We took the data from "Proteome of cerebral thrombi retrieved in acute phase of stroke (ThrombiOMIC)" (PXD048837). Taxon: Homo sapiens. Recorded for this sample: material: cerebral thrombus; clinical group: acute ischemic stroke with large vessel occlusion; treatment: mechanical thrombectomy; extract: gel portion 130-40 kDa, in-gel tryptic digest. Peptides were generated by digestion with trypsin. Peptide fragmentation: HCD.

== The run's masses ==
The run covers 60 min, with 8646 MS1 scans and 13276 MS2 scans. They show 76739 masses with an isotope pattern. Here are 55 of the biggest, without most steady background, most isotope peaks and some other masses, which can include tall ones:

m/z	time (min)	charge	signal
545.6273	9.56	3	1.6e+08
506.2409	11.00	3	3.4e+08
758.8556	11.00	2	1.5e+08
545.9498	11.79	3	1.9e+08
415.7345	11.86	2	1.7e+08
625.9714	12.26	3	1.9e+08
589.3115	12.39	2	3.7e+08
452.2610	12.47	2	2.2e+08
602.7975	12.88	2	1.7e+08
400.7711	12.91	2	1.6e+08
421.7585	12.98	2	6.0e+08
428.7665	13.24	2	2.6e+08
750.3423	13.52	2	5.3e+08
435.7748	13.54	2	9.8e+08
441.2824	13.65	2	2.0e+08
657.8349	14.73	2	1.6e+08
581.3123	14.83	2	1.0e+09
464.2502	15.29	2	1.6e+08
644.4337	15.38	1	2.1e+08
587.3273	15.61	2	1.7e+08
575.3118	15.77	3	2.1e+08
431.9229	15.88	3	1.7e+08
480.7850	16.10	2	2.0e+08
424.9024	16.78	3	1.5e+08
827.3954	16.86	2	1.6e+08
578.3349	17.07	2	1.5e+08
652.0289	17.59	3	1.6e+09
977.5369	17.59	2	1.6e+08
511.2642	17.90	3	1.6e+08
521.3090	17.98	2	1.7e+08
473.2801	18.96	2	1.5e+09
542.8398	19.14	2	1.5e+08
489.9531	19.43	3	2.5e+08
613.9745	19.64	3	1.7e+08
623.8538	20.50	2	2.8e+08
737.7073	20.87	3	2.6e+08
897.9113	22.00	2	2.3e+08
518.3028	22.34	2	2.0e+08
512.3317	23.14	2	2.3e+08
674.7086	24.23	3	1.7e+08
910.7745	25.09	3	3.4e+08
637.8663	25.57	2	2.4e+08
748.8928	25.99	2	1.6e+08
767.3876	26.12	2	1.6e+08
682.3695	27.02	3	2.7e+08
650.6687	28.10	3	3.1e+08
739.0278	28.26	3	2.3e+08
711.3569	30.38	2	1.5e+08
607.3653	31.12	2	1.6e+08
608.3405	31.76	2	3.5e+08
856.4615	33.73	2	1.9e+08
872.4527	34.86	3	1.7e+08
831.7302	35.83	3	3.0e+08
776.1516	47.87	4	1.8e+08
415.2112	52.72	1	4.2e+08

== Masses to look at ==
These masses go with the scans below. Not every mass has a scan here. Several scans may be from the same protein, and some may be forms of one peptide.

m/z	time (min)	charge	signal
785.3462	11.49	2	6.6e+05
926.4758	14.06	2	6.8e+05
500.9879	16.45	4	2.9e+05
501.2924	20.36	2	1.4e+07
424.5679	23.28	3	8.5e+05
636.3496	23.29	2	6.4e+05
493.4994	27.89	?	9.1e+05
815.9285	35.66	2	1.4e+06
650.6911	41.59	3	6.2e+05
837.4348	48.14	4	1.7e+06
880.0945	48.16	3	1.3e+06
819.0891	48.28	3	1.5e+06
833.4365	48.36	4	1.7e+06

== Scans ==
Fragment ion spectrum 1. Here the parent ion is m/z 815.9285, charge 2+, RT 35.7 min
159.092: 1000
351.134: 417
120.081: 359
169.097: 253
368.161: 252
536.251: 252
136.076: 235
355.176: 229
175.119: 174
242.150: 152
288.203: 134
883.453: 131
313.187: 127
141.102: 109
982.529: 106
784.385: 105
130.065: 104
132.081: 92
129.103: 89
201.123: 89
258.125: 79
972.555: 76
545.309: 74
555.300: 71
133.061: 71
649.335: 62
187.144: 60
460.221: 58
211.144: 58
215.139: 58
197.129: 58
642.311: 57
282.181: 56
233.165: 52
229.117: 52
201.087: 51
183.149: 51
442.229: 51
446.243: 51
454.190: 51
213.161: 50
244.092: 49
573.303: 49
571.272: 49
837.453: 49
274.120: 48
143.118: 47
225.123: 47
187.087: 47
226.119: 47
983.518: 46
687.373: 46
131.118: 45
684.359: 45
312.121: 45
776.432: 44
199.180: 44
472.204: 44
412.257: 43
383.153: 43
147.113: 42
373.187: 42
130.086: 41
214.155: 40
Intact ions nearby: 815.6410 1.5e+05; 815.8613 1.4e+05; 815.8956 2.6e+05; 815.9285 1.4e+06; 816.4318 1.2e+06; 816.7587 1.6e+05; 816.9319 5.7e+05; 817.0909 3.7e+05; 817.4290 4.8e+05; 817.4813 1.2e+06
Identified fragments: y2 +WY at 368.161, y4 +PA at 536.251, y5 +L at 649.335, b2 +LQ at 242.150, b3 +A at 313.187, b4 +V at 412.257, b8 at 784.385, b9 +V at 883.453, b10 +V at 982.529, b2-NH3 at 225.123, a2 at 214.155, int(EGG) at 244.092, int(LPA) at 282.181, int(PAW) at 355.176, immonium Y at 136.076, immonium W at 159.092
Peptide: LQAVEGGEVVLPAWY
How sure: firm
Protein: Endothelial cell-selective adhesion molecule (ESAM, Q96AP7)

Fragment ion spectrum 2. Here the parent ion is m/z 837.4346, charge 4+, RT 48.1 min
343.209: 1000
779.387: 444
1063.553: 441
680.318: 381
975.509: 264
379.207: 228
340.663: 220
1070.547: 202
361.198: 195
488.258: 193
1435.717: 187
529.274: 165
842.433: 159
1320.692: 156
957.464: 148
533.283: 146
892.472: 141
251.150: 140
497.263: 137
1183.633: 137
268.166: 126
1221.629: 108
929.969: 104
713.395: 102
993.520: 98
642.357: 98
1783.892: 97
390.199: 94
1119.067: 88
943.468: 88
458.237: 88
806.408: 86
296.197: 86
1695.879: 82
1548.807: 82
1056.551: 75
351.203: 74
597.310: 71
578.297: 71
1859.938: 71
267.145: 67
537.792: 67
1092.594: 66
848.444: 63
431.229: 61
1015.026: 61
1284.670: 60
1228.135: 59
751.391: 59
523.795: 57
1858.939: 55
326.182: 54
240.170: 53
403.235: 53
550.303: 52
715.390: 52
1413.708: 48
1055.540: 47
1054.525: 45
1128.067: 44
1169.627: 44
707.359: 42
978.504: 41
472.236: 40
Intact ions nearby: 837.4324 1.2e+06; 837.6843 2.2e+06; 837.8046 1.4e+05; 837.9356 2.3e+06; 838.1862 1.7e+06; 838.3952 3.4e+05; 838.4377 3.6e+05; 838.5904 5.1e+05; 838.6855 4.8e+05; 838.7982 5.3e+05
Identified fragments: y3 +PAR at 343.209, y4 +D at 458.237, y5 +A at 529.274, y6 +L at 642.357, y7 +A at 713.395, y8 +E at 842.433, y9 +D at 957.464, y10 +L at 1070.547, y11 +L at 1183.633, y12 +H at 1320.692, y13 +D at 1435.717, y14 +I at 1548.807, y15 +F at 1695.879, y15++ at 848.444, y16 +Y at 1858.939, y16++ at 929.969, y18++ +GI at 1015.026, y19++ +P at 1063.553, y20++ +E at 1128.067, y22++ +TV at 1228.135, y23++ +L at 1284.670, b2 +HL at 251.150, b3 +Q at 379.207, b5 +PG at 533.283, b5++ at 267.145, b6 +M(ox) at 680.318, b6++ at 340.663, b7 +V at 779.387, b7++ at 390.199, b8 +L at 892.472, b9 +T at 993.520, b9++ at 497.263, b10 +V at 1092.594, b11 +E at 1221.629, y3-NH3 at 326.182, y20-H2O++ at 1119.067, b3-H2O at 361.198, b7-CH4SO at 715.390, b9-H2O at 975.509, b9-H2O++ at 488.258, b10-H2O++ at 537.792, a7 at 751.391, int(PGI) at 268.166, int(PGIY) at 431.229, int(PGIYF) at 578.297, y16 isotope at 1859.938
Peptide: HLQPGM(ox)VLTVEPGIYFIDHLLDEALADPAR
How sure: firm
Protein: Xaa-Pro dipeptidase (PEPD, P12955)

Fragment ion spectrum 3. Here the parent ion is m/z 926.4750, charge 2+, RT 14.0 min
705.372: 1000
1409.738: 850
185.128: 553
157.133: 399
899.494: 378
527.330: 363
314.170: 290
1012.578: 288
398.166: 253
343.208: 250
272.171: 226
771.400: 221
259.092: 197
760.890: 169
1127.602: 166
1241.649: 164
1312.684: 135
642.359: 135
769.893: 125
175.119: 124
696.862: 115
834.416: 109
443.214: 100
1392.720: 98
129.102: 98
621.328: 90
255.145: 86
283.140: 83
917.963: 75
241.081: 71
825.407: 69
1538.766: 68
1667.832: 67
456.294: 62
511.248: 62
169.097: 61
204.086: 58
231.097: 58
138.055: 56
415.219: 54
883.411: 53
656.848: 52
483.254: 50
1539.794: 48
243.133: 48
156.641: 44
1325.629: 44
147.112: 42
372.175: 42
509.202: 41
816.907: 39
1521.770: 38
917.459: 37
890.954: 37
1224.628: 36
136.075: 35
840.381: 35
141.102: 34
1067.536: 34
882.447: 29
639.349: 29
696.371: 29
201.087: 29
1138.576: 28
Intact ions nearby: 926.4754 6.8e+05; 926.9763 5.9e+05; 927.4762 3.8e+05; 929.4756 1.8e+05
Identified fragments: y1 +R at 175.119, y2 +P at 272.171, y3 +A at 343.208, y4 +I at 456.294, y5 +A at 527.330, y6 +D at 642.359, y7 +E at 771.400, y8 +K at 899.494, y9 +I at 1012.578, y10 +D at 1127.602, y11 +N at 1241.649, y11++ at 621.328, y12 +A at 1312.684, y12++ at 656.848, y13 +P at 1409.738, y13++ at 705.372, y14++ +E at 769.893, y15 +E at 1667.832, y15++ at 834.416, y16++ +L at 890.954, b2 +AL at 185.128, b3 +E at 314.170, b4 +E at 443.214, b12 at 1325.629, y2-NH3 at 255.145, y11-NH3 at 1224.628, y13-NH3 at 1392.720, y13-H2O++ at 696.371, y13-NH3++ at 696.862, y14-H2O++ at 760.890, y15-H2O++ at 825.407, y16-NH3++ at 882.447, a2 at 157.133, a4 at 415.219, parent-NH3++ at 917.963, int(PA-CO) at 141.102, int(PA) at 169.097, int(EE-CO) at 231.097, int(EE-H2O) at 241.081, int(LE) at 243.133, int(EE) at 259.092, int(PAN) at 283.140, int(LEE) at 372.175, int(PAND) at 398.166, int(PANDI) at 511.248, int(PANDIK) at 639.349
Peptide: ALEEPANDIKEDAIAPR
How sure: firm
Protein: Endothelial cell-selective adhesion molecule (ESAM, Q96AP7)

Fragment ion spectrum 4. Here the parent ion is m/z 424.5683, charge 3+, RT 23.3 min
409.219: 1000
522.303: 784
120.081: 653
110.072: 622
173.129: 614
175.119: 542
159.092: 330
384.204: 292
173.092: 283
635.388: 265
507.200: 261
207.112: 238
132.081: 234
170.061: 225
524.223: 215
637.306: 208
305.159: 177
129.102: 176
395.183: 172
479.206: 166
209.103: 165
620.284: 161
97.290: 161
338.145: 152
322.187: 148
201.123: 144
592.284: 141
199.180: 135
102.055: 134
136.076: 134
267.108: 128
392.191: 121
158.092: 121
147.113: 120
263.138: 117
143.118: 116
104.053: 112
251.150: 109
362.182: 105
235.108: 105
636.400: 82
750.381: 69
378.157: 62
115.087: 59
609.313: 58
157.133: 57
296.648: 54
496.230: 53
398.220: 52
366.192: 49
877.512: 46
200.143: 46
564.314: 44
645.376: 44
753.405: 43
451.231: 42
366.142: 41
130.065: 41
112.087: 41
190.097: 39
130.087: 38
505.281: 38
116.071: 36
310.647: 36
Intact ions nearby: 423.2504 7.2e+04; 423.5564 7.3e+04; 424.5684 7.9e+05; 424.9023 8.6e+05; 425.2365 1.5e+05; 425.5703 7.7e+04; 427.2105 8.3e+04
Identified fragments: y1 +R at 175.119, y2 +F at 322.187, y3 +S at 409.219, y4 +L at 522.303, y5 +L at 635.388, y7 +EL at 877.512, b3 +WAH at 395.183, b4 +E at 524.223, b5 +L at 637.306, y1-NH3 at 158.092, y2-NH3 at 305.159, y3-NH3 at 392.191, y4-NH3 at 505.281, a4 at 496.230, a5 at 609.313, int(LS-CO) at 173.129, int(LS) at 201.123, int(SF-CO) at 207.112, int(AH) at 209.103, int(SF) at 235.108, int(HE) at 267.108, int(AHE) at 338.145, int(AHEL) at 451.231, immonium E at 102.055, immonium H at 110.072, immonium R-NH3 at 112.087, immonium F at 120.081, immonium W at 159.092
Peptide: WAHELLLSFR
How sure: firm
Protein: Succinate receptor 1 (SUCNR1, Q9BXA5)

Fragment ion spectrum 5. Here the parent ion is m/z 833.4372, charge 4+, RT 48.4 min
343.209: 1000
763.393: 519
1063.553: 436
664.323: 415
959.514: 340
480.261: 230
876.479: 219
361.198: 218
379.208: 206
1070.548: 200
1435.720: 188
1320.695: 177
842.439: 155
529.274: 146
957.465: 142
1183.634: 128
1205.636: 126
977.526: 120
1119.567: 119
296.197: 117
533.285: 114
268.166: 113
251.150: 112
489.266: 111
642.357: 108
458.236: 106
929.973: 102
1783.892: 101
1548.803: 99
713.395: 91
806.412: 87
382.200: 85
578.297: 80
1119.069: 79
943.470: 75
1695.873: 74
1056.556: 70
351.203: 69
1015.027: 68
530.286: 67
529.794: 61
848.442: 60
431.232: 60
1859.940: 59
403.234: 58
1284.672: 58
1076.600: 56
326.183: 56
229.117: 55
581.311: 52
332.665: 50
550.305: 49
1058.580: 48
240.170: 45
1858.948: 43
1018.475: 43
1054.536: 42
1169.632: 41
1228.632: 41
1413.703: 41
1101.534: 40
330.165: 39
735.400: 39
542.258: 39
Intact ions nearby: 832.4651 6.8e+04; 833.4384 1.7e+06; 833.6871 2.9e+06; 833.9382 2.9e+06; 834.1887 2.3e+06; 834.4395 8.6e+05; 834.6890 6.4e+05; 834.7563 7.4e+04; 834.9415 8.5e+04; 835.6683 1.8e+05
Compared with scan 2, this peptide measures about 15.99 Da lighter. The peaks in common include scan 2's y14, y15, y15++, y16, y16++, y18++, y19++ and y23++. Shifted by that mass, divided by the ion's charge: that scan's b6 to 664.323, b6++ to 332.665, b7 to 763.393, b7++ to 382.200, b8 to 876.479.
Identified fragments: y3 +PAR at 343.209, y4 +D at 458.236, y5 +A at 529.274, y6 +L at 642.357, y7 +A at 713.395, y8 +E at 842.439, y9 +D at 957.465, y10 +L at 1070.548, y11 +L at 1183.634, y12 +H at 1320.695, y13 +D at 1435.720, y14 +I at 1548.803, y15 +F at 1695.873, y15++ at 848.442, y16 +Y at 1858.948, y16++ at 929.973, y18++ +GI at 1015.027, y19++ +P at 1063.553, y23++ at 1284.672, b2 +HL at 251.150, b3 +Q at 379.208, b5 +PG at 533.285, b6 +M at 664.323, b6++ at 332.665, b7 +V at 763.393, b7++ at 382.200, b8 +L at 876.479, b9 +T at 977.526, b9++ at 489.266, b10 +V at 1076.600, b11 +E at 1205.636, y3-NH3 at 326.183, y20-H2O++ at 1119.069, y20-NH3++ at 1119.567, b3-H2O at 361.198, b9-H2O at 959.514, b9-H2O++ at 480.261, b10-H2O at 1058.580, b10-H2O++ at 529.794, b10-NH3++ at 530.286, a7 at 735.400, int(VE) at 229.117, int(PGI) at 268.166, int(TVE) at 330.165, int(PGIY) at 431.232, int(PGIYF) at 578.297, y16 isotope at 1859.940
Peptide: HLQPGMVLTVEPGIYFIDHLLDEALADPAR
How sure: firm
Protein: Xaa-Pro dipeptidase (PEPD, P12955)

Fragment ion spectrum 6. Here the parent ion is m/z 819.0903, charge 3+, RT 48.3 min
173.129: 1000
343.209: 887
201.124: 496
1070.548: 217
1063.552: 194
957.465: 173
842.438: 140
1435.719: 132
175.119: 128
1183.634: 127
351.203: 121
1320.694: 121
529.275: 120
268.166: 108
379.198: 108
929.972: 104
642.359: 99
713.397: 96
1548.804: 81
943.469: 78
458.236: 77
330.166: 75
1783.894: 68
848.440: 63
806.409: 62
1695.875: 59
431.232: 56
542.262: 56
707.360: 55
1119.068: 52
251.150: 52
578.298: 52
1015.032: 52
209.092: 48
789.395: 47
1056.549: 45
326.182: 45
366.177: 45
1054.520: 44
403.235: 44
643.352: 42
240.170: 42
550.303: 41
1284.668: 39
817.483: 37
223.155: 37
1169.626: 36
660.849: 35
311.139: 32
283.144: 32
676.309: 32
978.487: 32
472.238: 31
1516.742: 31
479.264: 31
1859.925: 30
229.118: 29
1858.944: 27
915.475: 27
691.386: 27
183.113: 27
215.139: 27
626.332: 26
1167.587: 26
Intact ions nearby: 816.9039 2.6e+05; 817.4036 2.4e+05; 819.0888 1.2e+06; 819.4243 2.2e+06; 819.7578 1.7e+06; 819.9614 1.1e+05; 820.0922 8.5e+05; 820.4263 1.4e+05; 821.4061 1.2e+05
Compared with scan 5, this peptide measures about 875.47 Da lighter. The peaks in common include that scan's y13, y14, y15, y15++, y16, y16++, y18++ and y19++. Shifted by that mass: that scan's b10 to 201.124 (b2 here), b11 to 330.166 (b3 here).
Identified fragments: y1 +R at 175.119, y3 +PA at 343.209, y4 +D at 458.236, y5 +A at 529.275, y6 +L at 642.359, y7 +A at 713.397, y8 +E at 842.438, y9 +D at 957.465, y10 +L at 1070.548, y11 +L at 1183.634, y12 +H at 1320.694, y12++ at 660.849, y13 +D at 1435.719, y14 +I at 1548.804, y15 +F at 1695.875, y15++ at 848.440, y16 +Y at 1858.944, y16++ at 929.972, y18++ +GI at 1015.032, y19++ +P at 1063.552, b2 +TV at 201.124, b3 +E at 330.166, y3-NH3 at 326.182, y20-H2O++ at 1119.068, b2-H2O at 183.113, a2 at 173.129, int(HL-CO) at 223.155, int(VE) at 229.118, int(HL) at 251.150, int(PGI) at 268.166, int(YF-CO) at 283.144, int(YF) at 311.139, int(IDH) at 366.177, int(PGIY) at 431.232, int(IDHL) at 479.264, int(PGIYF) at 578.298, int(PGIYFI) at 691.386
Peptide: TVEPGIYFIDHLLDEALADPAR
How sure: firm
Protein: Xaa-Pro dipeptidase (PEPD, P12955)

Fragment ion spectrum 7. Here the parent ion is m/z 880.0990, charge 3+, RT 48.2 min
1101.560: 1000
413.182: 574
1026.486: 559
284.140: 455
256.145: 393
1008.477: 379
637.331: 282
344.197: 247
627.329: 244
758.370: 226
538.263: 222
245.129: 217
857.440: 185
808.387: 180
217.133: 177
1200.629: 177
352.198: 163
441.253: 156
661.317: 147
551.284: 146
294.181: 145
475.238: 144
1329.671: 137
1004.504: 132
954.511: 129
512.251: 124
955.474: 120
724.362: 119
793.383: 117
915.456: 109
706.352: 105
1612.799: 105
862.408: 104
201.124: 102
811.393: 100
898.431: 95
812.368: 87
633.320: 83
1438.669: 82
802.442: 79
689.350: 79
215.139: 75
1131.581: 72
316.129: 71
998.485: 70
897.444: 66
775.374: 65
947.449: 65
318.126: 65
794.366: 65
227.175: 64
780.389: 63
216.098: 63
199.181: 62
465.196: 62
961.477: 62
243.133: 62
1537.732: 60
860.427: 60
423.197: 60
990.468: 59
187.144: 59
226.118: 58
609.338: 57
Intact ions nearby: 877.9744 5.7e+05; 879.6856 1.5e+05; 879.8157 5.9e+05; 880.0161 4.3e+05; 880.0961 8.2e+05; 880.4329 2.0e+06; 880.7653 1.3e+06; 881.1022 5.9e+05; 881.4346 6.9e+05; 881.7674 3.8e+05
Identified fragments: y2 +FK at 294.181, y3 +F at 441.253, y4 +W at 627.329, y5 +M at 758.370, y6 +V at 857.440, y7 +F at 1004.504, y8 +P at 1101.560, y8++ at 551.284, y9 +V at 1200.629, y10 +E at 1329.671, y12 +PW at 1612.799, b2 +TL at 215.139, b3 +H at 352.198, b5 +GE at 538.263, b6 +V at 637.331, b7 +S at 724.362, b8 +S at 811.393, b9 +S at 898.431, b10 +Q at 1026.486, b13 +PWE at 1438.669, b14 +V at 1537.732, b7-H2O at 706.352, b8-H2O at 793.383, b10-H2O at 1008.477, a2 at 187.144, a6 at 609.338, a10 at 998.485, int(SQ) at 216.098, int(PF-CO) at 217.133, int(QP) at 226.118, int(PF) at 245.129, int(PW-CO) at 256.145, int(PW) at 284.140, int(WE) at 316.129, int(MW) at 318.126, int(VPF) at 344.197, int(PWE) at 413.182, int(HGEV) at 423.197, int(MWF) at 465.196, int(PFVM) at 475.238, int(PWEV) at 512.251, int(PFVMW) at 661.317, int(PFVMWF) at 808.387
Peptide: TLHGEVSSSQPWEVPFVMWFFK
How sure: firm
Protein: Endothelial cell-selective adhesion molecule (ESAM, Q96AP7)

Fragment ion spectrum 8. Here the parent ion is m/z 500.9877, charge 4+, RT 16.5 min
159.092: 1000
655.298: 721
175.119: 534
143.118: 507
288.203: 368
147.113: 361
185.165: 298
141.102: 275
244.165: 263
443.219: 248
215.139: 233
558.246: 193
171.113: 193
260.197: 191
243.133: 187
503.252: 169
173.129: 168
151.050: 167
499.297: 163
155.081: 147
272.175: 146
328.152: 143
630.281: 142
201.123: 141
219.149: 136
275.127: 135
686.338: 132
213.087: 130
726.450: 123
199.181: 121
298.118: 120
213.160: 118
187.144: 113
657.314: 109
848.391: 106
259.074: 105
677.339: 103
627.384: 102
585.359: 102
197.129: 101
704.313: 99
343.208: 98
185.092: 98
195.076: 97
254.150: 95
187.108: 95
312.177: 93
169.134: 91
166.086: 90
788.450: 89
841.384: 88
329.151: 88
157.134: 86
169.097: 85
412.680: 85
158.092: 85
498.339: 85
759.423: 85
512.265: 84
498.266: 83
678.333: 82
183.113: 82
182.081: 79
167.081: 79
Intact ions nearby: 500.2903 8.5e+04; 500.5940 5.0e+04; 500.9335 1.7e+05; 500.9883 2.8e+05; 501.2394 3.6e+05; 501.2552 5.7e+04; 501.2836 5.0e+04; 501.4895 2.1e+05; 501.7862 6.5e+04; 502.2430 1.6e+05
Identified fragments: y1 +R at 175.119, y2 +H at 312.177, y3 +M at 443.219, y4 +D at 558.246, y5 +P at 655.298, y5++ at 328.152, y6 +W at 841.384, b2 +AV at 171.113, y1-NH3 at 158.092, y6-NH3++ at 412.680, b3-CH4SO at 254.150, b7-NH3 at 704.313, a2 at 143.118, immonium W at 159.092
Peptide: AVM(ox)GAM(ox)KPGVWWPDMHR
How sure: good
Protein: Xaa-Pro dipeptidase (PEPD, P12955)

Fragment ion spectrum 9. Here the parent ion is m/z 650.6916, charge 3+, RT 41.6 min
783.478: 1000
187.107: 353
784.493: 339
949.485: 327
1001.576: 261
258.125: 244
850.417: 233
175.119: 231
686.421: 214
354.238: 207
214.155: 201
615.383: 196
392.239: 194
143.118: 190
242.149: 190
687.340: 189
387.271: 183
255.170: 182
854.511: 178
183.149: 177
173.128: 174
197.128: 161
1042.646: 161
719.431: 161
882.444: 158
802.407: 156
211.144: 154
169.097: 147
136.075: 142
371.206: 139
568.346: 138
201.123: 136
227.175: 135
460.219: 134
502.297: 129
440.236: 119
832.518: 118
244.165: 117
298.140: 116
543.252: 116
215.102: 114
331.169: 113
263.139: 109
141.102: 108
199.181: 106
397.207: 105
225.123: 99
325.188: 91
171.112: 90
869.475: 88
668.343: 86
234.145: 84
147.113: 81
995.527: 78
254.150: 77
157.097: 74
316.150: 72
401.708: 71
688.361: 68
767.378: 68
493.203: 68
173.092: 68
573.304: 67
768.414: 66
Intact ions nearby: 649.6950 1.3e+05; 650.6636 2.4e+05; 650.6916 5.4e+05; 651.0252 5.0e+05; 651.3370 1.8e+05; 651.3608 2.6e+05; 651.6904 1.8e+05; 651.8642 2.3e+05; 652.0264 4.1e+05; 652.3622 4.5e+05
Identified fragments: y1 +R at 175.119, y3 +VI at 387.271, y4 +D at 502.297, y5 +L at 615.383, y6 +A at 686.421, y7 +P at 783.478, y7++ at 392.239, y8 +A at 854.511, y9 +F at 1001.576, b2 +QL at 242.149, b5 +PSF at 573.304, b7 +QT at 802.407, b8 +F at 949.485, b2-NH3 at 225.123, a2 at 214.155, int(PALD) at 397.207, int(PSFQ) at 460.219
Peptide: QLPSFQTFFAPALDVIR
How sure: good
Protein: Endothelial cell-selective adhesion molecule (ESAM, Q96AP7)
Likely co-fragmented peptide: LQQELDDLLVDLDHQR, charge 3, m/z 650.67; its peaks: y3 at 440.236, y5 at 668.343, y7 at 882.444, y8 at 995.527

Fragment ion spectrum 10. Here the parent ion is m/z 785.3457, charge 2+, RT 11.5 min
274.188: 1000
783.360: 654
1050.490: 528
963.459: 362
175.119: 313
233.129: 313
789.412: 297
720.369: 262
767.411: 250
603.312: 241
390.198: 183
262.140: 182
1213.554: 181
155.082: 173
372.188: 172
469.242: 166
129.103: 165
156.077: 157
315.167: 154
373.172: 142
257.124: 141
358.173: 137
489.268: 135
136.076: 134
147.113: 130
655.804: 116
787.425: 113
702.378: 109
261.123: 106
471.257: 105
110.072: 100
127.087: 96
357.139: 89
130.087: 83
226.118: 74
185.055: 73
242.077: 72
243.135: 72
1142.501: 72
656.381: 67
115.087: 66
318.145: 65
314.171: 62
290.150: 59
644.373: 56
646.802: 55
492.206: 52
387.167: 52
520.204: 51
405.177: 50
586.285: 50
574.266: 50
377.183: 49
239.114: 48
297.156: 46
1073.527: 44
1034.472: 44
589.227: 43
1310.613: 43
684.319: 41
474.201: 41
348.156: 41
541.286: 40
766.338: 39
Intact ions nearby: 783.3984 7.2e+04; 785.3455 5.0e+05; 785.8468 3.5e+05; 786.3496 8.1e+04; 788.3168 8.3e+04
Identified fragments: y1 +K at 147.113, y2 +D at 262.140, y3 +Q at 390.198, y4 +V at 489.268, y5 +N at 603.312, y6 +V at 702.378, y7 +S at 789.412, y8 +C(pam) at 963.459, y9 +S at 1050.490, y10 +Y at 1213.554, y11 +P at 1310.613, y11++ at 655.804, y12++ +G at 684.319, b4 at 357.139, b5 +Y at 520.204, y1-H2O at 129.103, y1-NH3 at 130.087, y3-H2O at 372.188, y3-NH3 at 373.172, y4-H2O at 471.257, y5-NH3 at 586.285, y11-H2O++ at 646.802, b2-H2O at 185.055, b3-H2O at 242.077, b6-H2O at 589.227, a5 at 492.206, int(GPY) at 318.145, int(PYS) at 348.156, int(SGPY) at 405.177, immonium Y at 136.076
Peptide: DSGPYSC(pam)SVNVQDK
How sure: firm
Protein: Endothelial cell-selective adhesion molecule (ESAM, Q96AP7)

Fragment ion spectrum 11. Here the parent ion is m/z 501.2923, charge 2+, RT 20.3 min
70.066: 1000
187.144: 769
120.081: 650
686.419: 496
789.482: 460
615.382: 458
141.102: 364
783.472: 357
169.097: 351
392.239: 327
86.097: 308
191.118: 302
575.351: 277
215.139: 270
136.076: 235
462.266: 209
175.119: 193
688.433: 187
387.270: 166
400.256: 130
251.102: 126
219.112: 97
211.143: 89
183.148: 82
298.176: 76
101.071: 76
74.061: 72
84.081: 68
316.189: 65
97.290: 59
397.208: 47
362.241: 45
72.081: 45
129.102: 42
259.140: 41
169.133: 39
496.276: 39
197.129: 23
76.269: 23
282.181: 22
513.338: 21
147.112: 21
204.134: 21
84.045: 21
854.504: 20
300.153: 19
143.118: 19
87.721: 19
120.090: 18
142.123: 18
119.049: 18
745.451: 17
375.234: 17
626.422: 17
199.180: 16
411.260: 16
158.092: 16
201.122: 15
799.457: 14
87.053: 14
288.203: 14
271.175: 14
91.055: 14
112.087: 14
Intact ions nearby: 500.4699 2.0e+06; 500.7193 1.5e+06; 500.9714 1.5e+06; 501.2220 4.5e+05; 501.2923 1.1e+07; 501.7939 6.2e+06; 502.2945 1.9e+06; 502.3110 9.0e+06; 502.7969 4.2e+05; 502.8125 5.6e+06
Relative to scan 9, the neutral mass is about 948.48 Da lighter. The peaks in common include that scan's y1, y3, y5, y6, y7, y7++ and y8.
Identified fragments: y1 +R at 175.119, y2 +I at 288.203, y3 +V at 387.270, y5 +LD at 615.382, y6 +A at 686.419, y7 +P at 783.472, y7++ at 392.239, y8 +A at 854.504, b2 +FA at 219.112, y1-NH3 at 158.092, y2-NH3 at 271.175, a2 at 191.118, int(AP-CO) at 141.102, int(AP) at 169.097, int(PAL) at 282.181, int(ALD) at 300.153, int(PALD) at 397.208, int(PALDV) at 496.276, immonium P at 70.066, immonium V at 72.081, immonium L/I at 86.097, immonium R-NH3 at 112.087, immonium F at 120.081
Peptide: FAPALDVIR
How sure: firm
Protein: Endothelial cell-selective adhesion molecule (ESAM, Q96AP7)

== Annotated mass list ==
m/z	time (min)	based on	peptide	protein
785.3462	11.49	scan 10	DSGPYSC(pam)SVNVQDK	ESAM
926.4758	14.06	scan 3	ALEEPANDIKEDAIAPR	ESAM
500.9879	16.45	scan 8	AVM(ox)GAM(ox)KPGVWWPDMHR	PEPD
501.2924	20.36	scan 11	FAPALDVIR	ESAM
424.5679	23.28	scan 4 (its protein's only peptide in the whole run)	WAHELLLSFR	SUCNR1 (rests on one peptide)
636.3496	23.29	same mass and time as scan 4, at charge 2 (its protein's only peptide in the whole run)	WAHELLLSFR	SUCNR1 (rests on one peptide)
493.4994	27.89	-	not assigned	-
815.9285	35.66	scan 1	LQAVEGGEVVLPAWY	ESAM
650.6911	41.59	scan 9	QLPSFQTFFAPALDVIR	ESAM
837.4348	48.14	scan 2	HLQPGM(ox)VLTVEPGIYFIDHLLDEALADPAR	PEPD
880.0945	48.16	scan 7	TLHGEVSSSQPWEVPFVMWFFK	ESAM
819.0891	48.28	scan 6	TVEPGIYFIDHLLDEALADPAR	PEPD
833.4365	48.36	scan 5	HLQPGMVLTVEPGIYFIDHLLDEALADPAR	PEPD

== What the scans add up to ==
- Scans 1, 3, 7, 9, 10 and 11: 6 peptides of Endothelial cell-selective adhesion molecule (ESAM, Q96AP7). These scans cover residues 40-76, 120-133, 190-206 and 277-293 of its 390 residues.
- Scans 2, 5, 6 and 8: 3 peptides of Xaa-Pro dipeptidase (PEPD, P12955). These scans cover residues 315-331 and 402-431 of its 493 residues.